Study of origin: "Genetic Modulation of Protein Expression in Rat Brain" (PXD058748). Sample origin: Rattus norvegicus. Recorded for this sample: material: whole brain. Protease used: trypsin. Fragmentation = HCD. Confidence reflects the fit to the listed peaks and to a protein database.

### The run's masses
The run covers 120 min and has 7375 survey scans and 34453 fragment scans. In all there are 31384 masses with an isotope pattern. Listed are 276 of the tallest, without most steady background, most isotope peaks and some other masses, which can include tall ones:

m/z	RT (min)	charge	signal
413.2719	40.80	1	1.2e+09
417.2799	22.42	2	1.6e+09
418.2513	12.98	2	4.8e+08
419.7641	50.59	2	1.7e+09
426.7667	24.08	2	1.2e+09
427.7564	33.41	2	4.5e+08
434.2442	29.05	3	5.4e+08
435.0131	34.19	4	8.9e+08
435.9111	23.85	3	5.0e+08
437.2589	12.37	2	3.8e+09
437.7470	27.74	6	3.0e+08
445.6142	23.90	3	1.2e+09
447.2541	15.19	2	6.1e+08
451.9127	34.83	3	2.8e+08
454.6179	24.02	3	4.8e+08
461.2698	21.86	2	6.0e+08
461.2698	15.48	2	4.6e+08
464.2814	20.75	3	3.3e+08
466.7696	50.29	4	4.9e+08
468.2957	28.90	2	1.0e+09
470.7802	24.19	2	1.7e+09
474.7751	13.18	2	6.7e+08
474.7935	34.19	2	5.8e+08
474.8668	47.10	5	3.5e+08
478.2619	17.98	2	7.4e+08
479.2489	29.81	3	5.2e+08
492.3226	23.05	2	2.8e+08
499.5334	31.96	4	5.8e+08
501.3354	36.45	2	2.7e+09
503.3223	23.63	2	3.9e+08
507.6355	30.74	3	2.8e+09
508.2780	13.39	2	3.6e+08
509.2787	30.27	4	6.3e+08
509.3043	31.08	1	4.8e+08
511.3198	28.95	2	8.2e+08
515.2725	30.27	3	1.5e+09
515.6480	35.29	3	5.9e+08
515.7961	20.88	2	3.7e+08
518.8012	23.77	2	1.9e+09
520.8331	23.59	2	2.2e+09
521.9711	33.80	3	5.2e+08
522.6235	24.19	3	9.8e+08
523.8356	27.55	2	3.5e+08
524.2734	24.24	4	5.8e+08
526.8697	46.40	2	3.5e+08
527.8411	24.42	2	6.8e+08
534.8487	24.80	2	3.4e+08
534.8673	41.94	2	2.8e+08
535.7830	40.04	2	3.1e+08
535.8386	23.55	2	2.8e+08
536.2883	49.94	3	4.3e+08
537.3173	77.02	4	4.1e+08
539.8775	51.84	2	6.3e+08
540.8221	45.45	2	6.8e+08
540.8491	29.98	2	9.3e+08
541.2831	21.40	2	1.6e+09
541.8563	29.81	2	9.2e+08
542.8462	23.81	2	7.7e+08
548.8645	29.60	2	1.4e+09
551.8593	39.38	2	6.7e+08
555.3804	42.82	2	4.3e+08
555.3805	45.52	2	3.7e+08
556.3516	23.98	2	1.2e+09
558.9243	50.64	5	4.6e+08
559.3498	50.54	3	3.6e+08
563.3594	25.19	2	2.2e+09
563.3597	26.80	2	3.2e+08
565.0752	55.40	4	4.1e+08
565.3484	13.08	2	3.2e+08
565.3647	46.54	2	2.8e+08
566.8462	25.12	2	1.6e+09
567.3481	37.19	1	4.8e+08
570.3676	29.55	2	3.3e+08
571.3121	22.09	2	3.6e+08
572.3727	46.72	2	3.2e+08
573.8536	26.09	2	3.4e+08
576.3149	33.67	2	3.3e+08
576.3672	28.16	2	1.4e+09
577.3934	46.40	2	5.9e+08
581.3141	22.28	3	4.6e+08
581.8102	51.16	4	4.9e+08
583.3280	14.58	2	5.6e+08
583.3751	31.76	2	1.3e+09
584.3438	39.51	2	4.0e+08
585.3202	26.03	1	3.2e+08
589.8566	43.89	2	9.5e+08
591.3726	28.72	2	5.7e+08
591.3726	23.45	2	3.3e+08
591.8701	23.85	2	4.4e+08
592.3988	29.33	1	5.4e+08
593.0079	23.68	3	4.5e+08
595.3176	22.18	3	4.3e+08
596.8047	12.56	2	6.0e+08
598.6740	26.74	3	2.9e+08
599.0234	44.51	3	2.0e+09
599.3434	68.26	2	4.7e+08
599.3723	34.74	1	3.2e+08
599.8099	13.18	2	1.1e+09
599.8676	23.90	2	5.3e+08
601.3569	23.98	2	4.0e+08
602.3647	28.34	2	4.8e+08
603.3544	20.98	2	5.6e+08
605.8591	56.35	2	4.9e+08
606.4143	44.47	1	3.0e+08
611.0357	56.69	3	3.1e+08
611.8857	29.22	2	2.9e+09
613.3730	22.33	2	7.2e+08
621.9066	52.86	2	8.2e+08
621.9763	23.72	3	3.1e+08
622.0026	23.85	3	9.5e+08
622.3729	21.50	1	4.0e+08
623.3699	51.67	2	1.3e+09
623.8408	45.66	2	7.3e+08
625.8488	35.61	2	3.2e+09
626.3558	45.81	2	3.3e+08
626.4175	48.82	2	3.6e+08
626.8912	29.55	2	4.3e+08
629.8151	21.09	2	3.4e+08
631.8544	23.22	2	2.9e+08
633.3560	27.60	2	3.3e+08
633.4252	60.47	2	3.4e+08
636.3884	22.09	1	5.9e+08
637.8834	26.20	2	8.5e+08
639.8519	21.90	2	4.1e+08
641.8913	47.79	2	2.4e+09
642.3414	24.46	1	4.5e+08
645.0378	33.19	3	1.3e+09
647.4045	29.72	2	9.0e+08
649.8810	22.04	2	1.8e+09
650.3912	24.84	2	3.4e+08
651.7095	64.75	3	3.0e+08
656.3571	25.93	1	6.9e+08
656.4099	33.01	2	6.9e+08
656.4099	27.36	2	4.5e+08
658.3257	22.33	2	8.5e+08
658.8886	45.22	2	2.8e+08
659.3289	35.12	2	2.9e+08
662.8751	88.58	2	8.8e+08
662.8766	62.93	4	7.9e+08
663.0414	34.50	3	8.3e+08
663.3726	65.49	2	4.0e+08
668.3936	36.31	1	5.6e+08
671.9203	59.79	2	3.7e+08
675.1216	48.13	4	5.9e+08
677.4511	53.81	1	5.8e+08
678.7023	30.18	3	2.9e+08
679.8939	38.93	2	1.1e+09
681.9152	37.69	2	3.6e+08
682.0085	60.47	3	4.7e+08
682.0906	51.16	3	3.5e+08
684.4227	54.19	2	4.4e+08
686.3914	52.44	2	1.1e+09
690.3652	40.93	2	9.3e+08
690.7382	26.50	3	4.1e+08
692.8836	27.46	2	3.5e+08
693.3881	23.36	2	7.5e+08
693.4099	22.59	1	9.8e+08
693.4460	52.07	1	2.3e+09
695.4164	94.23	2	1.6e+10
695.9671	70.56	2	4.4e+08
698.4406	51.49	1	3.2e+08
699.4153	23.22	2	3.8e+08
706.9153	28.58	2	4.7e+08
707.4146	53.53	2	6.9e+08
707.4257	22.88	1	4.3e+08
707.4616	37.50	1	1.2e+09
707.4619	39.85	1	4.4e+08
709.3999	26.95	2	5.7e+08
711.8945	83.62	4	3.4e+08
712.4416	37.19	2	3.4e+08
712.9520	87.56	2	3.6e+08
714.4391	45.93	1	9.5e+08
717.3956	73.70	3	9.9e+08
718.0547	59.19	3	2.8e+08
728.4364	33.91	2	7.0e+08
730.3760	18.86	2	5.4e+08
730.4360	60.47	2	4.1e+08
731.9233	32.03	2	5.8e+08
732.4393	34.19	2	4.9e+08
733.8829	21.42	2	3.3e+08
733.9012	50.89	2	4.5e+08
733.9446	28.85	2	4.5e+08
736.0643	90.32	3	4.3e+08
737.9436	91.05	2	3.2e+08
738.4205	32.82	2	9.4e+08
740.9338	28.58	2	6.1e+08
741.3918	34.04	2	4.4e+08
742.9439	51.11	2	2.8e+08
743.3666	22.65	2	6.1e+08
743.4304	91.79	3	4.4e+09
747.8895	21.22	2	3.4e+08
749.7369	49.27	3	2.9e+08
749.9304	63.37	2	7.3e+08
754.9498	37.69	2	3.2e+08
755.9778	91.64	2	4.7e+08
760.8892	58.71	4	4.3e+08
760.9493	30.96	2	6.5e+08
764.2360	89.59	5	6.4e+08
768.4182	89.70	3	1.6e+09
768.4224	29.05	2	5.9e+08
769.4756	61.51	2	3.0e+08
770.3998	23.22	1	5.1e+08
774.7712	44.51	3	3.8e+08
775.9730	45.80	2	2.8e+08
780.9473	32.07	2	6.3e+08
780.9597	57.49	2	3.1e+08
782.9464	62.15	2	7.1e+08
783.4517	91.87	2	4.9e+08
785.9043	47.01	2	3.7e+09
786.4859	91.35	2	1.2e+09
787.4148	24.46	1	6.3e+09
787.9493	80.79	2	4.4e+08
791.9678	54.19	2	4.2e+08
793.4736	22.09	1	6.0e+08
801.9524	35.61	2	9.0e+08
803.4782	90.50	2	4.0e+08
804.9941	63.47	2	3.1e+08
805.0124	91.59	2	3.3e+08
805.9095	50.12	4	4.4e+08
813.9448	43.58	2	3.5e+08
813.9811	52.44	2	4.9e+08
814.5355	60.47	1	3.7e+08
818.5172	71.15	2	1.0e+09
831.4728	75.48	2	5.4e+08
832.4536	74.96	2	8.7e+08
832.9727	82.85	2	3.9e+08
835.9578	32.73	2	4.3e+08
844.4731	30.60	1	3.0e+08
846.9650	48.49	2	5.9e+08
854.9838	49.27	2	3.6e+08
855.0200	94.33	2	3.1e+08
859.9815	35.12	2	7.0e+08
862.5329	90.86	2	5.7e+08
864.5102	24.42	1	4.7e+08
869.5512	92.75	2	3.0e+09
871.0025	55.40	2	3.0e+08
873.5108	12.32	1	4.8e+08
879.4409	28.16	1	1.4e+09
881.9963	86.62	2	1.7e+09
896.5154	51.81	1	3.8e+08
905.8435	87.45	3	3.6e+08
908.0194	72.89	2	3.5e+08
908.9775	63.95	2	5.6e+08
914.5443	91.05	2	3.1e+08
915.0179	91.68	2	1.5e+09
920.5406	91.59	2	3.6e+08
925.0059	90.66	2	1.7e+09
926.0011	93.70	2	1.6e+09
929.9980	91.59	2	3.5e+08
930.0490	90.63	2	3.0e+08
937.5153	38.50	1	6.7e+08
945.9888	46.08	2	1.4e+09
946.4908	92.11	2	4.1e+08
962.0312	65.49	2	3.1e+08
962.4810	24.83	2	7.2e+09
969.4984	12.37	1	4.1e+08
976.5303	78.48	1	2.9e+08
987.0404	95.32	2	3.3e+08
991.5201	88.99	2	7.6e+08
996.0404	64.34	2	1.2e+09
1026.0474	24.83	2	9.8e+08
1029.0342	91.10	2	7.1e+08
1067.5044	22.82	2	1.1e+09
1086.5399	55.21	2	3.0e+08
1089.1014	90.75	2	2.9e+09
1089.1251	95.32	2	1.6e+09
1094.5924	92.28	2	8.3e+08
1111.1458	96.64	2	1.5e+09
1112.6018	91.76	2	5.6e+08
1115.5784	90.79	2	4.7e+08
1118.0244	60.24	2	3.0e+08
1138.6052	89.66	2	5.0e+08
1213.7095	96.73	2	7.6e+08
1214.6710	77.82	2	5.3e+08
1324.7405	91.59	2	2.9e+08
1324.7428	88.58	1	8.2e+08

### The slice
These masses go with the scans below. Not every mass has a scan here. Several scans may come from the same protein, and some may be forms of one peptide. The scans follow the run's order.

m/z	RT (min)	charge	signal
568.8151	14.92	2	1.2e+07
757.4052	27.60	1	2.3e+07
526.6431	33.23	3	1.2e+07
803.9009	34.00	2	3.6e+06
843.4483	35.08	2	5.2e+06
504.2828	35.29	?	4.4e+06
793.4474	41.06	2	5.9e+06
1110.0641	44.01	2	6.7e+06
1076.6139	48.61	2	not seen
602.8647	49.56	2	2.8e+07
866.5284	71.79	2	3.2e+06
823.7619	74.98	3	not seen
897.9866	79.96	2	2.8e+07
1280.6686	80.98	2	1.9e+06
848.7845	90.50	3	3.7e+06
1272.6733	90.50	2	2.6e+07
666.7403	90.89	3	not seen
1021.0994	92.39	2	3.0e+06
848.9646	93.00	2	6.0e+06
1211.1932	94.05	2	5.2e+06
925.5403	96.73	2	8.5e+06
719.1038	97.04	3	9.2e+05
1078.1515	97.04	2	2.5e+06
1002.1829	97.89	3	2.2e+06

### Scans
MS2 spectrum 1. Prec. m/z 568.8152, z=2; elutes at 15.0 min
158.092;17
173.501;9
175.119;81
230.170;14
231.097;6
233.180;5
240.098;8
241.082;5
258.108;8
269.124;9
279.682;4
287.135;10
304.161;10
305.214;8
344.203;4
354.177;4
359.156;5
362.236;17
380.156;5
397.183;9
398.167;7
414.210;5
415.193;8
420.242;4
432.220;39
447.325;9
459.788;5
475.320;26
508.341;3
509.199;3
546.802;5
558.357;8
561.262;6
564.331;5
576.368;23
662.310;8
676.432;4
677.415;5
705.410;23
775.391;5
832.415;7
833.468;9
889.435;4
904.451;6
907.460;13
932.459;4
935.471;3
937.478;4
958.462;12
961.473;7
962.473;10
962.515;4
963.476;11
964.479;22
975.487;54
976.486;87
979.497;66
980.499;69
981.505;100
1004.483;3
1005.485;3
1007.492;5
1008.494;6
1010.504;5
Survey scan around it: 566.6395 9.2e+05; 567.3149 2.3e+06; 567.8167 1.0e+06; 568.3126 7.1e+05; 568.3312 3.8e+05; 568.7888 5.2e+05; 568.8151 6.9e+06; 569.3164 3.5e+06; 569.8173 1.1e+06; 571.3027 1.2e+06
Peaks accounted for: 175.119 y1 +R; 304.161 y2 +E; 432.220 y3 +Q; 561.262 y4 +E; 662.310 y5 +T; 775.391 y6 +I; 362.236 b1 +[TMTpro]-G; 475.320 b2 +I; 576.368 b3 +T; 705.410 b4 +E; 833.468 b5 +Q; 962.515 b6 +E; 158.092 y1-NH3; 287.135 y2-NH3; 414.210 y3-H2O; 415.193 y3-NH3; 558.357 b3-H2O; 447.325 a2; 677.415 a4; 359.156 int(TEQ); 305.214 tag ion
Proposed peptide: [TMTpro]-GITEQER (confidence 95%)
Source protein: Spectrin repeat containing nuclear envelope protein 1 (Syne1, A0ABK0LEP2)

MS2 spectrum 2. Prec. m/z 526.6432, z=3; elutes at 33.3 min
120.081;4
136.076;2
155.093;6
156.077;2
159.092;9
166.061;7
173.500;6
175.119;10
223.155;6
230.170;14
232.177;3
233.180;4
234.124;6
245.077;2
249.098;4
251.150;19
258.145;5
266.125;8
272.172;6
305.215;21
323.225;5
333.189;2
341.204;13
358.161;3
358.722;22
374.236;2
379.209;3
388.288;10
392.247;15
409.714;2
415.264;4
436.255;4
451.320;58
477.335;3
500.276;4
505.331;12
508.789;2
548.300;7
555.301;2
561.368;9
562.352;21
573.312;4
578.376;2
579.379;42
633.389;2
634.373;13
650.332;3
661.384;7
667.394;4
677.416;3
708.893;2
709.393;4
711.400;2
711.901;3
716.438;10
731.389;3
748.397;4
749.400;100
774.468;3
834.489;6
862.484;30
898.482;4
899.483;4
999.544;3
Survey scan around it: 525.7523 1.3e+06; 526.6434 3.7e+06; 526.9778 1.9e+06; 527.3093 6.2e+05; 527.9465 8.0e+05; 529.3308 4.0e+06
Peaks accounted for: 451.320 y1 +K[TMTpro]; 579.379 y2 +Q; 716.438 y3 +H; 358.722 y3++; 415.264 y4++ +L; 392.247 b1 +[TMTpro]-S; 505.331 b2 +L; 634.373 b3 +E; 749.400 b4 +D; 862.484 b5 +L; 999.544 b6 +H; 500.276 b6++; 561.368 y2-H2O; 562.352 y2-NH3; 731.389 b4-H2O; 555.301 b7-H2O++; 477.335 a2; 834.489 a5; 223.155 int(LH-CO); 245.077 int(ED); 251.150 int(LH); 266.125 int(HQ); 358.161 int(LED); 379.209 int(LHQ); 305.215 tag ion
Proposed peptide: [TMTpro]-SLEDLHQK[TMTpro] (confidence 99%)
Source protein: Unconventional myosin-IXa (Myo9a, Q9Z1N3)

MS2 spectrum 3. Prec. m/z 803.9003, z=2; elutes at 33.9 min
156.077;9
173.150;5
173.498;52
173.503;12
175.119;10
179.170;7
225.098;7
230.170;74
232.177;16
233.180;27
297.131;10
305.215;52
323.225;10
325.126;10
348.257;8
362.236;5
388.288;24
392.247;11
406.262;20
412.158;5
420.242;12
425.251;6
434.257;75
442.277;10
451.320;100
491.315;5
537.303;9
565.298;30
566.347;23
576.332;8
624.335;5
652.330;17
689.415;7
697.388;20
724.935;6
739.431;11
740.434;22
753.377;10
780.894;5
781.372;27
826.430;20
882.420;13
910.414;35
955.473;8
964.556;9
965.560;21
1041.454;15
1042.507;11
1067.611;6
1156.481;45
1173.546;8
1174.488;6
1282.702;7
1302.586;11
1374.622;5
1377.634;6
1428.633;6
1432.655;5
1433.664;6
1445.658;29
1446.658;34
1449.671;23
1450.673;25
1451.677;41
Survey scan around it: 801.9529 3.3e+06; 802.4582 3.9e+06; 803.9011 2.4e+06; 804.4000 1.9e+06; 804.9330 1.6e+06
Peaks accounted for: 451.320 y1 +K[TMTpro]; 566.347 y2 +D; 697.388 y3 +M; 826.430 y4 +E; 955.473 y5 +E; 1042.507 y6 +S; 1173.546 y7 +M; 434.257 b1 +[TMTpro]-E; 565.298 b2 +M; 652.330 b3 +S; 781.372 b4 +E; 910.414 b5 +E; 1041.454 b6 +M; 1156.481 b7 +D; 406.262 a1; 537.303 a2; 624.335 a3; 753.377 a4; 882.420 a5; 305.215 tag ion
Proposed peptide: [TMTpro]-EMSEEMDK[TMTpro] (confidence 99%)
Source protein: Spectrin repeat containing nuclear envelope protein 1 (Syne1, A0ABK0LEP2)

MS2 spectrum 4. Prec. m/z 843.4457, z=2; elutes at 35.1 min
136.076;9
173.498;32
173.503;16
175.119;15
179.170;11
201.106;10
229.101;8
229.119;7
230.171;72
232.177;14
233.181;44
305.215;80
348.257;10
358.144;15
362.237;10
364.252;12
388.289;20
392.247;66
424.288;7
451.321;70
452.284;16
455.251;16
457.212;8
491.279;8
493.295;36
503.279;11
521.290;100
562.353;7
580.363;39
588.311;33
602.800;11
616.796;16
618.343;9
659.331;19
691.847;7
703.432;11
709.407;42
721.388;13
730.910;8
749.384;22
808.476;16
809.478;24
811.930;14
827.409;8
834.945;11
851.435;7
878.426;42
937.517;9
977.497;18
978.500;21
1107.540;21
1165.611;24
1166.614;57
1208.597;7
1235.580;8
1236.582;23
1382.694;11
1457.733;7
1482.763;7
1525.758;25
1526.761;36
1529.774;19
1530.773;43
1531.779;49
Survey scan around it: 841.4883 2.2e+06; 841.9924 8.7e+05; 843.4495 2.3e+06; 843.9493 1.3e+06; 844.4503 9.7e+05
Peaks accounted for: 451.321 y1 +K[TMTpro]; 580.363 y2 +E; 709.407 y3 +E; 808.476 y4 +V; 937.517 y5 +E; 1165.611 y7 +PM; 392.247 b1 +[TMTpro]-S; 521.290 b2 +E; 618.343 b3 +P; 749.384 b4 +M; 878.426 b5 +E; 977.497 b6 +V; 1235.580 b8 +EE; 562.353 y2-H2O; 503.279 b2-H2O; 364.252 a1; 493.295 a2; 721.388 a4; 834.945 precursor-NH3++; 358.144 int(EPM); 457.212 int(PMEV); 305.215 tag ion; 978.500 b6 isotope
Proposed peptide: [TMTpro]-SEPMEVEEK[TMTpro] (confidence 99%)
Source protein: Histone lysine acetyltransferase CREBBP (Crebbp, Q6JHU9)

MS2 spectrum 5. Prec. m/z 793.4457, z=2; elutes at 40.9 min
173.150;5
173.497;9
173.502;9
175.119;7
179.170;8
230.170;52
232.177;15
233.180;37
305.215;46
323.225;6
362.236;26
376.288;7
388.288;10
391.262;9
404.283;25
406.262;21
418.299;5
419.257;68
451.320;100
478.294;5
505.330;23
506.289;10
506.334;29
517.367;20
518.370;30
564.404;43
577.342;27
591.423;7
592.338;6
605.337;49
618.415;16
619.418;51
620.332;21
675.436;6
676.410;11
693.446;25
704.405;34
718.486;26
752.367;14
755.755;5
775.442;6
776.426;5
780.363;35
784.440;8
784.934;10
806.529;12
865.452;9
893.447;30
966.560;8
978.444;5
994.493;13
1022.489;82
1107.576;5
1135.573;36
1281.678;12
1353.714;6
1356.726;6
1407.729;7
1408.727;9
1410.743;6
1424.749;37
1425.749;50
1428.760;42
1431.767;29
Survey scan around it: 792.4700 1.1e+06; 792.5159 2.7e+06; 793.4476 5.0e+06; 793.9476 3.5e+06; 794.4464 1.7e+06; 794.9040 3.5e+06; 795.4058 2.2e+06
Peaks accounted for: 451.320 y1 +K[TMTpro]; 564.404 y2 +I; 693.446 y3 +E; 806.529 y4 +L; 966.560 y5 +C[Carbamidomethyl]; 362.236 b1 +[TMTpro]-G; 419.257 b2 +G; 506.289 b3 +S; 620.332 b4 +N; 780.363 b5 +C[Carbamidomethyl]; 893.447 b6 +L; 1022.489 b7 +E; 1135.573 b8 +I; 675.436 y3-H2O; 391.262 a2; 478.294 a3; 592.338 a4; 752.367 a5; 865.452 a6; 994.493 a7; 1107.576 a8; 784.440 precursor-H2O++; 784.934 precursor-NH3++; 305.215 tag ion
Proposed peptide: [TMTpro]-GGSNC[Carbamidomethyl]LEIK[TMTpro] (confidence 99%)
Source protein: 1-phosphatidylinositol 4,5-bisphosphate phosphodiesterase beta-4 (Plcb4, Q9QW07)

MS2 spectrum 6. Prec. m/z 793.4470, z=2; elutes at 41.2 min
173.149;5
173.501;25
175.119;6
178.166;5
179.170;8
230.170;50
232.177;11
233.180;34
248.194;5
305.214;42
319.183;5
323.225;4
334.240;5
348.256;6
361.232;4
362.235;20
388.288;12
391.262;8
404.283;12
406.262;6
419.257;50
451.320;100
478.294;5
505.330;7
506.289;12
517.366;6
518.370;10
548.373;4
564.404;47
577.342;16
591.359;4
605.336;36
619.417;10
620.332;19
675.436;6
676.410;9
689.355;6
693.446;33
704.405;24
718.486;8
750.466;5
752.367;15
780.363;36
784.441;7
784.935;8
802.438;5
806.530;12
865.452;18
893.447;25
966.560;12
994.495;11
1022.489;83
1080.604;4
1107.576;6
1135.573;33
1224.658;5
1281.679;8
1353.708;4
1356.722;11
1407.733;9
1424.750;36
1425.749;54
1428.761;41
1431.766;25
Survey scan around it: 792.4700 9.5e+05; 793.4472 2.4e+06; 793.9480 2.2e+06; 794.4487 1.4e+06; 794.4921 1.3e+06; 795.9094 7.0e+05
The same precursor as scan 5 and at about the same time. Shared peaks include that scan's b6, b7, b8, y1, y2, y3, y4 and y5.
Peaks accounted for: 451.320 y1 +K[TMTpro]; 564.404 y2 +I; 693.446 y3 +E; 806.530 y4 +L; 966.560 y5 +C[Carbamidomethyl]; 1080.604 y6 +N; 1224.658 y8 +GS; 362.235 b1 +[TMTpro]-G; 419.257 b2 +G; 506.289 b3 +S; 620.332 b4 +N; 780.363 b5 +C[Carbamidomethyl]; 893.447 b6 +L; 1022.489 b7 +E; 1135.573 b8 +I; 675.436 y3-H2O; 334.240 a1; 391.262 a2; 478.294 a3; 752.367 a5; 865.452 a6; 994.495 a7; 1107.576 a8; 784.441 precursor-H2O++; 784.935 precursor-NH3++; 305.214 tag ion
Proposed peptide: [TMTpro]-GGSNC[Carbamidomethyl]LEIK[TMTpro] (confidence 99%)
Source protein: 1-phosphatidylinositol 4,5-bisphosphate phosphodiesterase beta-4 (Plcb4, Q9QW07)

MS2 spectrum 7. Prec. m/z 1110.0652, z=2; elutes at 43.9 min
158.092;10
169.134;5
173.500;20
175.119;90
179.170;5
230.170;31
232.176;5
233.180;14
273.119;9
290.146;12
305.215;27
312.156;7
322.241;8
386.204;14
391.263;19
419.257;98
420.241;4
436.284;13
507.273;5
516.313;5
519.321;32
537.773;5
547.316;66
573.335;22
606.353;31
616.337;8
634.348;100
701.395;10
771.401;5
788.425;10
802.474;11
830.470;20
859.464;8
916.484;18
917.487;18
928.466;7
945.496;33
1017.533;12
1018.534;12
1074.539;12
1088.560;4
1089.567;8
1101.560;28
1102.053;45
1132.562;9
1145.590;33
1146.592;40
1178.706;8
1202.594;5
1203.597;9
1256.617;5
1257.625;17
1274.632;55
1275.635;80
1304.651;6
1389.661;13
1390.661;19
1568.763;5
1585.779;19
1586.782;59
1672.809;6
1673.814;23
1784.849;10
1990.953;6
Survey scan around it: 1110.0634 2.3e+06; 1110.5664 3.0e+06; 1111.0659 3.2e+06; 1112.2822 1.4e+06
Peaks accounted for: 175.119 y1 +R; 290.146 y2 +D; 516.313 y4 +LL; 573.335 y5 +G; 701.395 y6 +Q; 788.425 y7 +S; 859.464 y8 +A; 916.484 y9 +G; 1017.533 y10 +T; 1088.560 y11 +A; 1145.590 y12 +G; 1274.632 y13 +E; 1389.661 y14 +D; 1585.779 y16 +PV; 1672.809 y17 +S; 419.257 b1 +[TMTpro]-N; 547.316 b2 +Q; 634.348 b3 +S; 830.470 b5 +PV; 945.496 b6 +D; 1074.539 b7 +E; 1202.594 b9 +GA; 158.092 y1-NH3; 273.119 y2-NH3; 386.204 y3-NH3; 771.401 y7-NH3; 1256.617 y13-H2O; 1568.763 y16-NH3; 616.337 b3-H2O; 928.466 b6-NH3; 391.263 a1; 519.321 a2; 606.353 a3; 802.474 a5; 1101.560 precursor-NH3++; 312.156 int(PVD); 305.215 tag ion; 917.487 y9 isotope; 1018.534 y10 isotope; 1102.053 precursor-NH3++ isotope; 1146.592 y12 isotope; 1275.635 y13 isotope; 1390.661 y14 isotope
Proposed peptide: [TMTpro]-NQSPVDEGATGASQGLLDR (confidence 99%)
Source protein: Syndecan-1 (Sdc1, P26260)

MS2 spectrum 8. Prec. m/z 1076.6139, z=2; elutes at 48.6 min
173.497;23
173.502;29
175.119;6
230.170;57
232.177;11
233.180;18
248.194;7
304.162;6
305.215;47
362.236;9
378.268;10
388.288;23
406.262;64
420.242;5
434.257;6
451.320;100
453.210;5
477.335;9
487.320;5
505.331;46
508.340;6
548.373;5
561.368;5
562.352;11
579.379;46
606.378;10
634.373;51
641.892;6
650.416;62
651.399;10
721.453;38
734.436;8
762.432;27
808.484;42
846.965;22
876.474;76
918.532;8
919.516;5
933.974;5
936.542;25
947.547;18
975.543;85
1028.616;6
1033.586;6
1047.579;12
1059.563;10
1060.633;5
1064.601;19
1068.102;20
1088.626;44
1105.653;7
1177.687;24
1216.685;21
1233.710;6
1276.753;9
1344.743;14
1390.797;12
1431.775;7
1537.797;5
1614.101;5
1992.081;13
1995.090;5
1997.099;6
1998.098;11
Peaks accounted for: 451.320 y1 +K[TMTpro]; 579.379 y2 +Q; 650.416 y3 +A; 721.453 y4 +A; 808.484 y5 +S; 936.542 y6 +Q; 1064.601 y7 +Q; 1177.687 y8 +L; 1276.753 y9 +V; 1390.797 y10 +N; 406.262 b1 +[TMTpro]-T; 505.331 b2 +V; 634.373 b3 +E; 762.432 b4 +Q; 876.474 b5 +N; 975.543 b6 +V; 1088.626 b7 +L; 1216.685 b8 +Q; 1344.743 b9 +Q; 1431.775 b10 +S; 561.368 y2-H2O; 562.352 y2-NH3; 918.532 y6-H2O; 919.516 y6-NH3; 1047.579 y7-NH3; 487.320 b2-H2O; 378.268 a1; 477.335 a2; 606.378 a3; 734.436 a4; 947.547 a6; 1060.633 a7; 1068.102 precursor-NH3++; 305.215 tag ion
Proposed peptide: [TMTpro]-TVEQNVLQQSAAQK[TMTpro] (confidence 99%)
Source protein: Ubiquitin carboxyl-terminal hydrolase 25 (Usp25, A0A8I5ZPF8)

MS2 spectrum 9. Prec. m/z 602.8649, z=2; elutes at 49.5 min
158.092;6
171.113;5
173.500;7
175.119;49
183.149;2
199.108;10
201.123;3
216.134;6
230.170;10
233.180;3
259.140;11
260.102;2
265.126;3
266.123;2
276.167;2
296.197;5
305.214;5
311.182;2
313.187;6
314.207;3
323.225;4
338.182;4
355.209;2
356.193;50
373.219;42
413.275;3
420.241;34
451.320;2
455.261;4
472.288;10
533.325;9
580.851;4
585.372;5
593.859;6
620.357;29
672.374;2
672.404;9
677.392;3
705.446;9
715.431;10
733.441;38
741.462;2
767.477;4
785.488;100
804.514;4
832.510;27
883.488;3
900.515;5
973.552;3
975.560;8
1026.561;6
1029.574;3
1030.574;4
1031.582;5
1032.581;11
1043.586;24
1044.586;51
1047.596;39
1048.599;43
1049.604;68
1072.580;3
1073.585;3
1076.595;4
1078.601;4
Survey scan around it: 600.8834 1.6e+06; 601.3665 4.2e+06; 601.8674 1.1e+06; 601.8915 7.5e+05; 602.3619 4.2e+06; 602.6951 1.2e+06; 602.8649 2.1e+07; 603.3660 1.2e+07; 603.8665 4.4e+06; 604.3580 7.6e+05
Peaks accounted for: 175.119 y1 +R; 276.167 y2 +T; 373.219 y3 +P; 472.288 y4 +V; 585.372 y5 +L; 672.404 y6 +S; 785.488 y7 +I; 420.241 b1 +[TMTpro]-D; 533.325 b2 +I; 620.357 b3 +S; 733.441 b4 +L; 832.510 b5 +V; 158.092 y1-NH3; 259.140 y2-NH3; 355.209 y3-H2O; 356.193 y3-NH3; 455.261 y4-NH3; 767.477 y7-H2O; 715.431 b4-H2O; 705.446 a4; 804.514 a5; 593.859 precursor-H2O++; 171.113 int(PT-CO); 199.108 int(PT); 201.123 int(IS); 296.197 int(ISL-H2O); 314.207 int(ISL); 413.275 int(ISLV); 305.214 tag ion
Proposed peptide: [TMTpro]-DISLVPTR (confidence 99%)
Source protein: Pleckstrin homology domain containing A6 (Plekha6, A0A8I6AI30)

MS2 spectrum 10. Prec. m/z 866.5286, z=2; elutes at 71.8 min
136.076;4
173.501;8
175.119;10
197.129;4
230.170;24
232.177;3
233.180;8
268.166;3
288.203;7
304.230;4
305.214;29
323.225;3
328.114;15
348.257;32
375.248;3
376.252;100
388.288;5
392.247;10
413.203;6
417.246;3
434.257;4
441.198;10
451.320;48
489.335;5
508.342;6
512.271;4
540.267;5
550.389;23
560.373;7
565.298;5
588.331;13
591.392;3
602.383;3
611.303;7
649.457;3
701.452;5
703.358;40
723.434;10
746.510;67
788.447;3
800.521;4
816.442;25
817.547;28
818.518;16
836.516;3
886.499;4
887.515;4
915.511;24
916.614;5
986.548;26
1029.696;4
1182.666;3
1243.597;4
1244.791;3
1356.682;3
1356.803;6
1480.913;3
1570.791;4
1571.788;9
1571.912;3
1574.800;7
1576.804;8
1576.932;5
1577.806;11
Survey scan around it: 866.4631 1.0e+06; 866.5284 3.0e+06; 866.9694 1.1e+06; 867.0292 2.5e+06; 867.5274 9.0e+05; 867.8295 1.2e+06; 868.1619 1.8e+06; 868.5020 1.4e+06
Peaks accounted for: 451.320 y1 +K[TMTpro]; 550.389 y2 +V; 649.457 y3 +V; 746.510 y4 +P; 817.547 y5 +A; 916.614 y6 +V; 1029.696 y7 +L; 1356.803 y10 +PDD; 376.252 b1 +[TMTpro]-A; 588.331 b3 +PD; 703.358 b4 +D; 816.442 b5 +L; 915.511 b6 +V; 986.548 b7 +A; 1182.666 b9 +PV; 800.521 y5-NH3; 348.257 a1; 788.447 a5; 887.515 a6; 197.129 int(PV); 268.166 int(VAP); 328.114 int(PDD); 441.198 int(PDDL); 540.267 int(PDDLV); 611.303 int(PDDLVA); 305.214 tag ion
Proposed peptide: [TMTpro]-APDDLVAPVVK[TMTpro] (confidence 99%)
Source protein: U4/U6 small nuclear ribonucleoprotein Prp4 (Prpf4, D4A7J8)

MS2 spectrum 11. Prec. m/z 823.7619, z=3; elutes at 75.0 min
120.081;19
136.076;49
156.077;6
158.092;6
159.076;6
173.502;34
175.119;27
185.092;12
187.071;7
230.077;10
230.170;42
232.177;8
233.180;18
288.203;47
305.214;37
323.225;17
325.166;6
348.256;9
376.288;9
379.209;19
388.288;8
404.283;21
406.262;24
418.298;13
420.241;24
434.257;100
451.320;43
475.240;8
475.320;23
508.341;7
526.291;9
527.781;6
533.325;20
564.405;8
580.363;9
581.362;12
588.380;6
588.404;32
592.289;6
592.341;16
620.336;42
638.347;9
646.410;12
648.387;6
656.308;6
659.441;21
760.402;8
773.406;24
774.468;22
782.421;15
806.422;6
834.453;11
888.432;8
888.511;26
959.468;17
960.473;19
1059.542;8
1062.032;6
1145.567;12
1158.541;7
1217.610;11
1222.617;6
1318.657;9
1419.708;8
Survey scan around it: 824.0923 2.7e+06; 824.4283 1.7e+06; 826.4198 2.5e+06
Peaks accounted for: 175.119 y1 +R; 475.240 y3 +HY; 773.406 y6 +GLQ; 888.432 y7 +D; 959.468 y8 +A; 1145.567 y10 +SV; 404.283 b1 +[TMTpro]-V; 475.320 b2 +A; 588.404 b3 +L; 659.441 b4 +A; 774.468 b5 +D; 888.511 b6 +N; 158.092 y1-NH3; 376.288 a1; 379.209 int(LQH); 136.076 imm Y; 305.214 tag ion; 960.473 y8 isotope
Proposed peptide: [TMTpro]-VALADNYTTASVADGLQHYR (confidence 99%)
Source protein: E3 ubiquitin/ISG15 ligase TRIM25 (Trim25, Q6P7B3)

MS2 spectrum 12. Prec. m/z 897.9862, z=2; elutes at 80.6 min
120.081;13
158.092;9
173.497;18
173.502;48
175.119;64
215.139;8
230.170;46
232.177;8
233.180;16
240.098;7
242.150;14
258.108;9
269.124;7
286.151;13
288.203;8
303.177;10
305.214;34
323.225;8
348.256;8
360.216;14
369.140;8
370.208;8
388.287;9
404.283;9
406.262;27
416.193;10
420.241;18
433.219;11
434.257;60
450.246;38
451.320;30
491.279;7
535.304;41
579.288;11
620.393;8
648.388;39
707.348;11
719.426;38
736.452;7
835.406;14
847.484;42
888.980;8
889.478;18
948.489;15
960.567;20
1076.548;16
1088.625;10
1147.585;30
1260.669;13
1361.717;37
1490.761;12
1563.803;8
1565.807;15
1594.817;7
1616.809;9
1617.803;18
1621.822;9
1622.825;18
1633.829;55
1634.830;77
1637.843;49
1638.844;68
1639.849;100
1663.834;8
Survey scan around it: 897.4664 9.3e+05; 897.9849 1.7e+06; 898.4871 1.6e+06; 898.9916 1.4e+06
Peaks accounted for: 175.119 y1 +R; 303.177 y2 +Q; 450.246 y3 +F; 579.288 y4 +E; 707.348 y5 +Q; 835.406 y6 +Q; 948.489 y7 +L; 1076.548 y8 +Q; 1147.585 y9 +A; 1260.669 y10 +L; 1361.717 y11 +T; 434.257 b1 +[TMTpro]-E; 535.304 b2 +T; 648.388 b3 +L; 719.426 b4 +A; 847.484 b5 +Q; 960.567 b6 +L; 1088.625 b7 +Q; 158.092 y1-NH3; 286.151 y2-NH3; 433.219 y3-NH3; 406.262 a1; 620.393 a3; 888.980 precursor-H2O++; 889.478 precursor-NH3++; 215.139 int(TL); 240.098 int(QE-H2O); 242.150 int(QL); 258.108 int(QE); 370.208 int(QLQ); 120.081 imm F; 305.214 tag ion
Proposed peptide: [TMTpro]-ETLAQLQQEFQR (confidence 99%)
Source protein: Prefoldin subunit 6 (Pfdn6, F7EQJ2)

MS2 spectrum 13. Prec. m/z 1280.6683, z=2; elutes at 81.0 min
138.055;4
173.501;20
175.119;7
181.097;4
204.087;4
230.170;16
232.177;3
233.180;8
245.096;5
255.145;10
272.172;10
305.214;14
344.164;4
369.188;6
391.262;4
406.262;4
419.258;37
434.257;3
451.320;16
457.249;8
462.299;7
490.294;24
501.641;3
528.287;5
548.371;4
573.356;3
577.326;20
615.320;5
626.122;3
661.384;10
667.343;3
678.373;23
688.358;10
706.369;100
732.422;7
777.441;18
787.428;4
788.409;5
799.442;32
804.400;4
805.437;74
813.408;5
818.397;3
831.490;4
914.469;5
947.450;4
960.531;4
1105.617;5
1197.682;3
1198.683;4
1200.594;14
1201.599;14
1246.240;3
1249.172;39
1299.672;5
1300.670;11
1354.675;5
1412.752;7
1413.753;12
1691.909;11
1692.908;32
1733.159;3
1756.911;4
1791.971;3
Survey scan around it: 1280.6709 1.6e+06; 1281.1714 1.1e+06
Peaks accounted for: 175.119 y1 +R; 272.172 y2 +P; 457.249 y4 +AN; 528.287 y5 +A; 615.320 y6 +S; 799.442 y8 +AI; 914.469 y9 +D; 1200.594 y12 +GTQ; 1299.672 y13 +V; 1412.752 y14 +L; 419.258 b1 +[TMTpro]-N; 490.294 b2 +A; 577.326 b3 +S; 706.369 b4 +E; 805.437 b5 +V; 255.145 y2-NH3; 369.188 y3-NH3; 1691.909 y17-CH4SO; 688.358 b4-H2O; 787.428 b5-H2O; 788.409 b5-NH3; 1197.682 b9-CH4SO; 391.262 a1; 462.299 a2; 678.373 a4; 777.441 a5; 245.096 int(PM[Oxidation]); 344.164 int(VPM[Oxidation]); 305.214 tag ion; 1198.683 b9-CH4SO isotope; 1201.599 y12 isotope
Proposed peptide: [TMTpro]-NASEVPM[Oxidation]VLVGTQDAISAANPR (confidence 99%)
Source protein: Arf-GAP with GTPase, ANK repeat and PH domain-containing protein 3 (Agap3, A0A0G2K2D4)

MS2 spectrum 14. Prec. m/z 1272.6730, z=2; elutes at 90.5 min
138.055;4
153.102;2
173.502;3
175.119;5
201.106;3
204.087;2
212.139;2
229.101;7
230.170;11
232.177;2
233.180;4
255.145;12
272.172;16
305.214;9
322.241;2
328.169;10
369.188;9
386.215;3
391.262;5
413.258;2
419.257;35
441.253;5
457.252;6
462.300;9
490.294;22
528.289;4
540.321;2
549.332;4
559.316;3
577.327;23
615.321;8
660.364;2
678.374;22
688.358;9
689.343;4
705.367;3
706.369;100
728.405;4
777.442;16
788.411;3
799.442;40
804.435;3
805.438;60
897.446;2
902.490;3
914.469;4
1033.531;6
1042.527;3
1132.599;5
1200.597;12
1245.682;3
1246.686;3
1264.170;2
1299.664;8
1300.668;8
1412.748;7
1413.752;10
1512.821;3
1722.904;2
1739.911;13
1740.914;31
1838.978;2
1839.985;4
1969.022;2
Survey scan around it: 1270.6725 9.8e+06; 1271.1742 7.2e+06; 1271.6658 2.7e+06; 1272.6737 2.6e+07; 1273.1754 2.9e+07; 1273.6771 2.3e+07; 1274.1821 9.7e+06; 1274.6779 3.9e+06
Compared with scan 13, this peptide measures about 15.99 Da lighter. The peaks in common include scan 13's y4, y5, y6, y8, y9, y12, y13 and y14.
Peaks accounted for: 175.119 y1 +R; 272.172 y2 +P; 386.215 y3 +N; 457.252 y4 +A; 528.289 y5 +A; 615.321 y6 +S; 728.405 y7 +I; 799.442 y8 +A; 914.469 y9 +D; 1042.527 y10 +Q; 1200.597 y12 +GT; 1299.664 y13 +V; 1412.748 y14 +L; 1739.911 y17 +PMV; 1838.978 y18 +V; 419.257 b1 +[TMTpro]-N; 490.294 b2 +A; 577.327 b3 +S; 706.369 b4 +E; 805.438 b5 +V; 902.490 b6 +P; 1033.531 b7 +M; 1132.599 b8 +V; 1245.682 b9 +L; 255.145 y2-NH3; 369.188 y3-NH3; 897.446 y9-NH3; 559.316 b3-H2O; 688.358 b4-H2O; 689.343 b4-NH3; 788.411 b5-NH3; 391.262 a1; 462.300 a2; 549.332 a3; 678.374 a4; 777.442 a5; 1264.170 precursor-NH3++; 201.106 int(PM-CO); 229.101 int(PM); 328.169 int(VPM); 441.253 int(PMVL); 540.321 int(PMVLV); 305.214 tag ion; 1246.686 b9 isotope; 1300.668 y13 isotope; 1413.752 y14 isotope
Proposed peptide: [TMTpro]-NASEVPMVLVGTQDAISAANPR (confidence 99%)
Source protein: Arf-GAP with GTPase, ANK repeat and PH domain-containing protein 3 (Agap3, A0A0G2K2D4)

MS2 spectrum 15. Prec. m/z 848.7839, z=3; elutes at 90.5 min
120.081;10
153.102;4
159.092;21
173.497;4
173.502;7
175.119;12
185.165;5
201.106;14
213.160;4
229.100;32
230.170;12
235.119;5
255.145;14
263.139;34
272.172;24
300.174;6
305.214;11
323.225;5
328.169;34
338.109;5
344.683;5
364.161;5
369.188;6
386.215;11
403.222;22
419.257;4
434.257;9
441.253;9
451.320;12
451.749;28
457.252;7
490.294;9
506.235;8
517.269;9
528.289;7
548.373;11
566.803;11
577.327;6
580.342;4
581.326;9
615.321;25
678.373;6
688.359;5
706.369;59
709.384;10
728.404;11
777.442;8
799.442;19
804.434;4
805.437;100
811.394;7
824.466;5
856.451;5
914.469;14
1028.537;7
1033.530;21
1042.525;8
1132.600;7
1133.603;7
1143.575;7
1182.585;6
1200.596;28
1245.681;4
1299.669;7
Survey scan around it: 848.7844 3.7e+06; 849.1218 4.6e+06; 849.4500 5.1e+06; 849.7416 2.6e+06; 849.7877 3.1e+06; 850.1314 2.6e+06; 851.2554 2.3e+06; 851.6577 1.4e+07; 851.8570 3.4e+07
Same neutral mass as scan 14, at another charge and at about the same time. Recurring here: scan 14's y5, y6, y7, y8, y9, y10, y12 and y13.
Peaks accounted for: 175.119 y1 +R; 272.172 y2 +P; 386.215 y3 +N; 457.252 y4 +A; 528.289 y5 +A; 615.321 y6 +S; 728.404 y7 +I; 799.442 y8 +A; 914.469 y9 +D; 1042.525 y10 +Q; 1143.575 y11 +T; 1200.596 y12 +G; 1299.669 y13 +V; 419.257 b1 +[TMTpro]-N; 490.294 b2 +A; 577.327 b3 +S; 706.369 b4 +E; 805.437 b5 +V; 1033.530 b7 +PM; 1132.600 b8 +V; 1245.681 b9 +L; 255.145 y2-NH3; 369.188 y3-NH3; 1182.585 y12-H2O; 688.359 b4-H2O; 678.373 a4; 777.442 a5; 185.165 int(VL-CO); 201.106 int(PM-CO); 213.160 int(VL); 229.100 int(PM); 328.169 int(VPM); 441.253 int(PMVL); 305.214 tag ion; 1133.603 b8 isotope
Proposed peptide: [TMTpro]-NASEVPMVLVGTQDAISAANPR (confidence 99%)
Source protein: Arf-GAP with GTPase, ANK repeat and PH domain-containing protein 3 (Agap3, A0A0G2K2D4)

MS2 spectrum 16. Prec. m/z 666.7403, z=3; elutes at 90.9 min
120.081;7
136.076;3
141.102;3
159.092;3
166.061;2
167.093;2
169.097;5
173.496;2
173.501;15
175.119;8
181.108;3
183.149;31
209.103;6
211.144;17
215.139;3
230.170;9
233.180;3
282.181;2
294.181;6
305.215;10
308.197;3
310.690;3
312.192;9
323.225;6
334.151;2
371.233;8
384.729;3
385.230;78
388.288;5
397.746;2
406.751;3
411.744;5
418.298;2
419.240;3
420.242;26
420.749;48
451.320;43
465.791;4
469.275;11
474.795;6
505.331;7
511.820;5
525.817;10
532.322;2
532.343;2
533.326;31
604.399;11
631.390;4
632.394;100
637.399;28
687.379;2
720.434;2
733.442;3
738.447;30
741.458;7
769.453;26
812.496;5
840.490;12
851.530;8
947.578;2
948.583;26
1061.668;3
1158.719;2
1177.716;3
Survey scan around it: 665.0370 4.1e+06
Peaks accounted for: 451.320 y1 +K[TMTpro]; 637.399 y2 +W; 738.447 y3 +T; 851.530 y4 +L; 948.583 y5 +P; 474.795 y5++; 1061.668 y6 +L; 1158.719 y7 +P; 733.442 y10++ +VHA; 420.242 b1 +[TMTpro]-D; 533.326 b2 +L; 632.394 b3 +V; 769.453 b4 +H; 385.230 b4++; 840.490 b5 +A; 420.749 b5++; 469.275 b6++ +P; 525.817 b7++ +L; 310.690 y2-NH3++; 720.434 y3-H2O; 465.791 y5-H2O++; 411.744 b5-H2O++; 505.331 a2; 604.399 a3; 741.458 a4; 812.496 a5; 141.102 int(AP-CO); 169.097 int(AP); 181.108 int(HA-CO); 183.149 int(PL-CO); 209.103 int(HA); 211.144 int(PL); 215.139 int(LT); 282.181 int(APL); 294.181 int(PLT-H2O); 308.197 int(PLP); 312.192 int(PLT); 419.240 int(HAPL); 159.092 imm W; 305.215 tag ion
Proposed peptide: [TMTpro]-DLVHAPLPLTWK[TMTpro] (confidence 99%)
Source protein: Kinesin family member 7 (Kif7, A0ABK0LGI9)

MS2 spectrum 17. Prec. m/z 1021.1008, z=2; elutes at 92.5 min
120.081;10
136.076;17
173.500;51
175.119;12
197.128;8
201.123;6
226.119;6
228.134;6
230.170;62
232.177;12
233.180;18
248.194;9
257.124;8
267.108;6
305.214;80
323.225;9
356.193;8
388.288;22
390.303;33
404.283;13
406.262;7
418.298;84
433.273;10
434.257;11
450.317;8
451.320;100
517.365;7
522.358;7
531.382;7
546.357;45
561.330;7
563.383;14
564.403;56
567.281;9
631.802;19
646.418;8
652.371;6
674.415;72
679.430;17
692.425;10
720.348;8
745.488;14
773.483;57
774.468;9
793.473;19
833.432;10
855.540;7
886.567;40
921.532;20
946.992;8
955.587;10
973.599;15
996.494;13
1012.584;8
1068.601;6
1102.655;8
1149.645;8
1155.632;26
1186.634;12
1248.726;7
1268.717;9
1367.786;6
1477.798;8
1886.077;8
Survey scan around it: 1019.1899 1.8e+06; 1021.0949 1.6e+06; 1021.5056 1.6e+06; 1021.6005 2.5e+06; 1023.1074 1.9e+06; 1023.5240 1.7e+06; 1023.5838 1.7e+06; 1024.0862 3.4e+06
Peaks accounted for: 451.320 y1 +K[TMTpro]; 564.403 y2 +L; 679.430 y3 +D; 793.473 y4 +N; 921.532 y5 +Q; 1068.601 y6 +F; 1155.632 y7 +S; 1268.717 y8 +L; 1367.786 y9 +V; 418.298 b1 +[TMTpro]-L; 546.357 b2 +Q; 674.415 b3 +Q; 773.483 b4 +V; 886.567 b5 +L; 973.599 b6 +S; 1248.726 b8 +FQ; 1477.798 b10 +ND; 955.587 b6-H2O; 1102.655 b7-H2O; 390.303 a1; 646.418 a3; 745.488 a4; 1012.584 precursor-NH3++; 201.123 int(LS); 228.134 int(QV); 257.124 int(QQ); 356.193 int(QQV); 120.081 imm F; 305.214 tag ion
Proposed peptide: [TMTpro]-LQQVLSFQNDLK[TMTpro] (confidence 99%)
Source protein: Spectrin repeat containing nuclear envelope protein 1 (Syne1, A0ABK0LEP2)

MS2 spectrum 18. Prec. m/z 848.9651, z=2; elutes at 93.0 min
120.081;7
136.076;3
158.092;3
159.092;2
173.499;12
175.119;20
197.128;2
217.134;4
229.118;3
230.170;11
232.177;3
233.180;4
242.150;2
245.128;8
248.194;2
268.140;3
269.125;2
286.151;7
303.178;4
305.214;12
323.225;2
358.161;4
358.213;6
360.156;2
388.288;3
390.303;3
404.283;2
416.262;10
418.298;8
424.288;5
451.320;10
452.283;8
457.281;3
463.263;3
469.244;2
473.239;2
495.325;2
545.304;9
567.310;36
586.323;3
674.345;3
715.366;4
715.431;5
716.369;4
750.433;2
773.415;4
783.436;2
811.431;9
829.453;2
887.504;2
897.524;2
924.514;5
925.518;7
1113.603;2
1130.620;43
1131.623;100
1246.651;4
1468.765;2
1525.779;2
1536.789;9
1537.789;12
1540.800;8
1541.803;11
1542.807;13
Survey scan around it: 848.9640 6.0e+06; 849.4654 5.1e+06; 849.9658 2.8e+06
Peaks accounted for: 175.119 y1 +R; 303.178 y2 +Q; 416.262 y3 +I; 545.304 y4 +E; 674.345 y5 +E; 773.415 y6 +V; 1130.620 y9 +PFI; 452.283 b1 +[TMTpro]-F; 567.310 b2 +D; 811.431 b4 +PF; 924.514 b5 +I; 158.092 y1-NH3; 286.151 y2-NH3; 1113.603 y9-NH3; 424.288 a1; 783.436 a4; 358.161 int(VEE); 358.213 int(PFI); 360.156 int(DPF); 457.281 int(PFIV); 473.239 int(DPFI); 586.323 int(PFIVE); 715.366 int(PFIVEE); 120.081 imm F; 305.214 tag ion
Proposed peptide: [TMTpro]-FDPFIVEEIQR (confidence 99%)
Source protein: Sorting nexin 14 (Snx14, A0A8I6AT69)

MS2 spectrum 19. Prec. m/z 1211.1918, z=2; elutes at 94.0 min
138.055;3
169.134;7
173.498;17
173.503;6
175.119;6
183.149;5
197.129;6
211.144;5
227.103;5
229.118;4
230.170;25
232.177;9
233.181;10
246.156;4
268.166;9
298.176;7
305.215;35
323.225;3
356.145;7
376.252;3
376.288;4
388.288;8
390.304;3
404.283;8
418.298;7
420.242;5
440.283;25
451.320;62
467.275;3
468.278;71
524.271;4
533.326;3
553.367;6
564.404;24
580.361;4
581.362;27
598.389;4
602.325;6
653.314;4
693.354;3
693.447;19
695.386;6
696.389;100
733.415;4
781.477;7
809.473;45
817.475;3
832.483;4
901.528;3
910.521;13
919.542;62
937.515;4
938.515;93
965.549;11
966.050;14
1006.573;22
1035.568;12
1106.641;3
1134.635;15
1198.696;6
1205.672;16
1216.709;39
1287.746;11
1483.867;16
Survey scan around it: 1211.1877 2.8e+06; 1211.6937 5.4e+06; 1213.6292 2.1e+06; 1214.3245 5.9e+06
Peaks accounted for: 451.320 y1 +K[TMTpro]; 564.404 y2 +L; 693.447 y3 +E; 919.542 y5 +PE; 1006.573 y6 +S; 1216.709 y8 +PL; 1287.746 y9 +A; 1483.867 y11 +PV; 468.278 b1 +[TMTpro]-Y; 581.362 b2 +I; 696.389 b3 +D; 809.473 b4 +L; 938.515 b5 +E; 1035.568 b6 +P; 1134.635 b7 +V; 1205.672 b8 +A; 901.528 y5-H2O; 1198.696 y8-H2O; 440.283 a1; 553.367 a2; 781.477 a4; 910.521 a5; 1106.641 a7; 169.134 int(PV-CO); 183.149 int(PL-CO); 197.129 int(PV); 211.144 int(PL); 227.103 int(EP); 229.118 int(ID); 268.166 int(PVA); 298.176 int(PLS); 356.145 int(PEE); 524.271 int(PLSPE); 653.314 int(PLSPEE); 305.215 tag ion
Proposed peptide: [TMTpro]-YIDLEPVAPLSPEELK[TMTpro] (confidence 99%)
Source protein: Pleckstrin homology domain containing A6 (Plekha6, A0A8I6AI30)

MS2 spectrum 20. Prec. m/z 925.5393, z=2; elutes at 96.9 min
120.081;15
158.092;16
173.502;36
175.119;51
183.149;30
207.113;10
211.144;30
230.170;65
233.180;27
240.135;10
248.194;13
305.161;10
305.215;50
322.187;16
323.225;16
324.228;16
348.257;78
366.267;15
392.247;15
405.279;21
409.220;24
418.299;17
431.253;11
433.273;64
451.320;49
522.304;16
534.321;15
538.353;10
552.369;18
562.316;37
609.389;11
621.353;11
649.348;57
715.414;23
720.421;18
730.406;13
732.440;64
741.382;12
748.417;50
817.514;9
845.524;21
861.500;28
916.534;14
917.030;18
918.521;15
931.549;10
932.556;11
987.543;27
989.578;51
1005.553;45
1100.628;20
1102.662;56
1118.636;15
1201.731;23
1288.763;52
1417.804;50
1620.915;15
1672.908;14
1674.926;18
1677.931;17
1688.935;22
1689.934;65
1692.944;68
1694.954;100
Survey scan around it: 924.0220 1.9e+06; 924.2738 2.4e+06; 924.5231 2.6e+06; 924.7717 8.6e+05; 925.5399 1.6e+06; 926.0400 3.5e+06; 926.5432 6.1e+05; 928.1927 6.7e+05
Peaks accounted for: 175.119 y1 +R; 322.187 y2 +F; 409.220 y3 +S; 522.304 y4 +L; 732.440 y6 +PL; 845.524 y7 +I; 932.556 y8 +S; 989.578 y9 +G; 1102.662 y10 +L; 1201.731 y11 +V; 1288.763 y12 +S; 1417.804 y13 +E; 433.273 b1 +[TMTpro]-Q; 562.316 b2 +E; 649.348 b3 +S; 748.417 b4 +V; 861.500 b5 +L; 918.521 b6 +G; 1005.553 b7 +S; 1118.636 b8 +I; 158.092 y1-NH3; 305.161 y2-NH3; 715.414 y6-NH3; 730.406 b4-H2O; 987.543 b7-H2O; 1100.628 b8-H2O; 405.279 a1; 534.321 a2; 621.353 a3; 720.421 a4; 916.534 precursor-H2O++; 917.030 precursor-NH3++; 183.149 int(IP-CO); 211.144 int(IP); 324.228 int(IPL); 120.081 imm F; 305.215 tag ion
Proposed peptide: [TMTpro]-QESVLGSIPLLSFR (confidence 99%)
Source protein: Pleckstrin homology domain containing A6 (Plekha6, A0A8I6AI30)

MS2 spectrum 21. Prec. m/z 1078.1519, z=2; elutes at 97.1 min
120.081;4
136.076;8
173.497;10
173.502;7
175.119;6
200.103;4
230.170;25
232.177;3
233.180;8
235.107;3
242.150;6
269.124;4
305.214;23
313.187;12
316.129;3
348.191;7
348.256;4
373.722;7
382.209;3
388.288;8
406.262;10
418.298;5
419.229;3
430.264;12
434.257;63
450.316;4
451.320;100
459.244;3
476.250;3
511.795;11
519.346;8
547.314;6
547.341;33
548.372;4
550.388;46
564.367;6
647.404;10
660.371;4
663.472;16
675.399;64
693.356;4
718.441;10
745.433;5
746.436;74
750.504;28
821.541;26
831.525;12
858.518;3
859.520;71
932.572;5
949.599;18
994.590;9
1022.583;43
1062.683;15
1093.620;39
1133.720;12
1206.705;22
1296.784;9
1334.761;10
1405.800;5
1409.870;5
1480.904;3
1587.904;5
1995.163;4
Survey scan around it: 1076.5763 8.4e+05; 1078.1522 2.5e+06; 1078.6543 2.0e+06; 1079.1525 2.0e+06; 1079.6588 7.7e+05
Peaks accounted for: 451.320 y1 +K[TMTpro]; 550.388 y2 +V; 663.472 y3 +I; 750.504 y4 +S; 821.541 y5 +A; 949.599 y6 +Q; 1062.683 y7 +L; 1133.720 y8 +A; 1296.784 y9 +Y; 1409.870 y10 +L; 1480.904 y11 +A; 434.257 b1 +[TMTpro]-E; 547.341 b2 +L; 675.399 b3 +Q; 746.436 b4 +A; 859.520 b5 +L; 1022.583 b6 +Y; 1093.620 b7 +A; 1206.705 b8 +L; 1334.761 b9 +Q; 1405.800 b10 +A; 932.572 y6-NH3; 1587.904 b12-H2O; 406.262 a1; 519.346 a2; 647.404 a3; 718.441 a4; 831.525 a5; 994.590 a6; 200.103 int(QA); 235.107 int(YA); 242.150 int(LQ); 313.187 int(LQA); 348.191 int(ALY); 419.229 int(ALYA); 476.250 int(QALY); 136.076 imm Y; 305.214 tag ion
Proposed peptide: [TMTpro]-ELQALYALQASIVK[TMTpro] (confidence 99%)
Source protein: Eukaryotic translation initiation factor 4 gamma, 3 (Eif4g3, A0A8I6A378)

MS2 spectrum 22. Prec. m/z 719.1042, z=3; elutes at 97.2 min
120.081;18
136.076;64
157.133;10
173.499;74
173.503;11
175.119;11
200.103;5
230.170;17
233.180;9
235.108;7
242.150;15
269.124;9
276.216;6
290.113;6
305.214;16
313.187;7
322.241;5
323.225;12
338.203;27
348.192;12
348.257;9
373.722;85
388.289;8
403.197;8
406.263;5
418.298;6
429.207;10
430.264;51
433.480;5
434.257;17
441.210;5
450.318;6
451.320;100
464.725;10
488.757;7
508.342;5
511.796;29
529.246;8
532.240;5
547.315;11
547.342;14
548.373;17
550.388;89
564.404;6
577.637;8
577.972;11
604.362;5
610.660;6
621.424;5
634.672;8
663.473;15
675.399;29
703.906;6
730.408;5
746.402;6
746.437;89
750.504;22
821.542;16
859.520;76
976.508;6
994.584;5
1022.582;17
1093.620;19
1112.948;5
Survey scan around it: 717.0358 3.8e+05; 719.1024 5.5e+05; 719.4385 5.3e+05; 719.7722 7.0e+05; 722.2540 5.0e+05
Same neutral mass as scan 21, at another charge and at about the same time. Shared peaks include that scan's b5, b6, b7, y1, y2, y3, y4 and y5.
Peaks accounted for: 451.320 y1 +K[TMTpro]; 550.388 y2 +V; 663.473 y3 +I; 750.504 y4 +S; 821.542 y5 +A; 434.257 b1 +[TMTpro]-E; 547.342 b2 +L; 675.399 b3 +Q; 746.437 b4 +A; 859.520 b5 +L; 1022.582 b6 +Y; 1093.620 b7 +A; 406.263 a1; 994.584 a6; 200.103 int(QA); 235.108 int(YA); 242.150 int(LQ); 313.187 int(LQA); 348.192 int(ALY); 136.076 imm Y; 305.214 tag ion
Proposed peptide: [TMTpro]-ELQALYALQASIVK[TMTpro] (confidence 99%)
Source protein: Eukaryotic translation initiation factor 4 gamma, 3 (Eif4g3, A0A8I6A378)

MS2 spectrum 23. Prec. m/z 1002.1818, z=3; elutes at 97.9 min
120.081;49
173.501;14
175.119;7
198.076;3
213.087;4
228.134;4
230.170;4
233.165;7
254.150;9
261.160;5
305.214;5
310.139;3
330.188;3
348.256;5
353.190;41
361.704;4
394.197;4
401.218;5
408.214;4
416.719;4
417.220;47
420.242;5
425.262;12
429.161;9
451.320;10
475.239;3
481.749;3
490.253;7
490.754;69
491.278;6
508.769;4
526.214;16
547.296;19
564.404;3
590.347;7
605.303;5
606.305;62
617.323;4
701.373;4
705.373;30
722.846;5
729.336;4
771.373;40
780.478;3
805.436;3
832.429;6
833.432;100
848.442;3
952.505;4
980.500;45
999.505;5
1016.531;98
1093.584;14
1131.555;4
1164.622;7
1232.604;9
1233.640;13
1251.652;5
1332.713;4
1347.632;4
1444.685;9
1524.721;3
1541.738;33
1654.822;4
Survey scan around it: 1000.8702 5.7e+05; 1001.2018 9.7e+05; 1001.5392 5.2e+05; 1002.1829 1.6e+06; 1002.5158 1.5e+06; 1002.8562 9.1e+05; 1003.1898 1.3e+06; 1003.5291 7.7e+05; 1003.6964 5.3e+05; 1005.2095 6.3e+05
Peaks accounted for: 175.119 y1 +R; 425.262 y3 +HL; 701.373 y5 +FE; 848.442 y6 +F; 1016.531 y8 +PA; 508.769 y8++; 1131.555 y9 +D; 1232.604 y10 +T; 1347.632 y11 +D; 1444.685 y12 +P; 722.846 y12++; 1541.738 y13 +P; 771.373 y13++; 1654.822 y14 +L; 420.242 b1 +[TMTpro]-D; 491.278 b2 +A; 606.305 b3 +D; 705.373 b4 +V; 833.432 b5 +Q; 980.500 b6 +F; 1093.584 b7 +L; 1164.622 b8 +A; 1251.652 b9 +S; 999.505 y8-NH3; 1524.721 y13-NH3; 1233.640 b9-H2O; 1332.713 b10-H2O; 805.436 a5; 952.505 a6; 213.087 int(PD); 228.134 int(VQ); 233.165 int(FL-CO); 261.160 int(FL); 310.139 int(PPD); 429.161 int(PDTD); 526.214 int(PPDTD); 729.336 int(PAFFEH); 120.081 imm F; 305.214 tag ion
Proposed peptide: [TMTpro]-DADVQFLASVLPPDTDPAFFEHLR (confidence 99%)
Source protein: Nicotinate phosphoribosyltransferase (Naprt, Q6XQN1)

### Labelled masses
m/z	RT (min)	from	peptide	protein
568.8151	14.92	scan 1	[TMTpro]-GITEQER	Syne1
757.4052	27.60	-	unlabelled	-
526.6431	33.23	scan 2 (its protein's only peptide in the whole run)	[TMTpro]-SLEDLHQK[TMTpro]	Myo9a (rests on one peptide)
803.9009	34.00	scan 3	[TMTpro]-EMSEEMDK[TMTpro]	Syne1
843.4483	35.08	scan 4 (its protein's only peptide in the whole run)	[TMTpro]-SEPMEVEEK[TMTpro]	Crebbp (rests on one peptide)
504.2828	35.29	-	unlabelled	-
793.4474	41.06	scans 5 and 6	[TMTpro]-GGSNC[Carbamidomethyl]LEIK[TMTpro]	Plcb4
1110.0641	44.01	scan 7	[TMTpro]-NQSPVDEGATGASQGLLDR	Sdc1
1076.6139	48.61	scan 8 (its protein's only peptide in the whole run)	[TMTpro]-TVEQNVLQQSAAQK[TMTpro]	Usp25 (rests on one peptide)
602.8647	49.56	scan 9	[TMTpro]-DISLVPTR	Plekha6
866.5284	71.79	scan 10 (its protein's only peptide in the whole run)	[TMTpro]-APDDLVAPVVK[TMTpro]	Prpf4 (rests on one peptide)
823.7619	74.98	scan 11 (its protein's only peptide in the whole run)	[TMTpro]-VALADNYTTASVADGLQHYR	Trim25 (rests on one peptide)
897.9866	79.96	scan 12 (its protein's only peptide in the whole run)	[TMTpro]-ETLAQLQQEFQR	Pfdn6 (rests on one peptide)
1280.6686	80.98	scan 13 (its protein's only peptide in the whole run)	[TMTpro]-NASEVPM[Oxidation]VLVGTQDAISAANPR	Agap3 (rests on one peptide)
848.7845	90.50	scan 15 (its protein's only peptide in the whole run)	[TMTpro]-NASEVPMVLVGTQDAISAANPR	Agap3 (rests on one peptide)
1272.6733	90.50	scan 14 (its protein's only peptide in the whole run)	[TMTpro]-NASEVPMVLVGTQDAISAANPR	Agap3 (rests on one peptide)
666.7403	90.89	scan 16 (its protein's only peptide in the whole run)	[TMTpro]-DLVHAPLPLTWK[TMTpro]	Kif7 (rests on one peptide)
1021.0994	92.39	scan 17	[TMTpro]-LQQVLSFQNDLK[TMTpro]	Syne1
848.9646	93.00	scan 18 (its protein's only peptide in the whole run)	[TMTpro]-FDPFIVEEIQR	Snx14 (rests on one peptide)
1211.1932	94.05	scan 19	[TMTpro]-YIDLEPVAPLSPEELK[TMTpro]	Plekha6
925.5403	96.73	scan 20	[TMTpro]-QESVLGSIPLLSFR	Plekha6
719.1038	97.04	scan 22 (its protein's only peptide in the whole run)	[TMTpro]-ELQALYALQASIVK[TMTpro]	Eif4g3 (rests on one peptide)
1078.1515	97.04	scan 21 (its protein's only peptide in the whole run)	[TMTpro]-ELQALYALQASIVK[TMTpro]	Eif4g3 (rests on one peptide)
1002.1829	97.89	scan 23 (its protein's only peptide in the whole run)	[TMTpro]-DADVQFLASVLPPDTDPAFFEHLR	Naprt (rests on one peptide)

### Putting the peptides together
- Scans 1, 3 and 17: 3 peptides of Spectrin repeat containing nuclear envelope protein 1 (Syne1, A0ABK0LEP2). These scans cover residues 4511-4517, 6431-6438 and 6486-6497 of its 8820 residues.
- Scans 9, 19 and 20: 3 peptides of Pleckstrin homology domain containing A6 (Plekha6, A0A8I6AI30). These scans cover residues 97-110, 869-876 and 1053-1068 of its 1171 residues.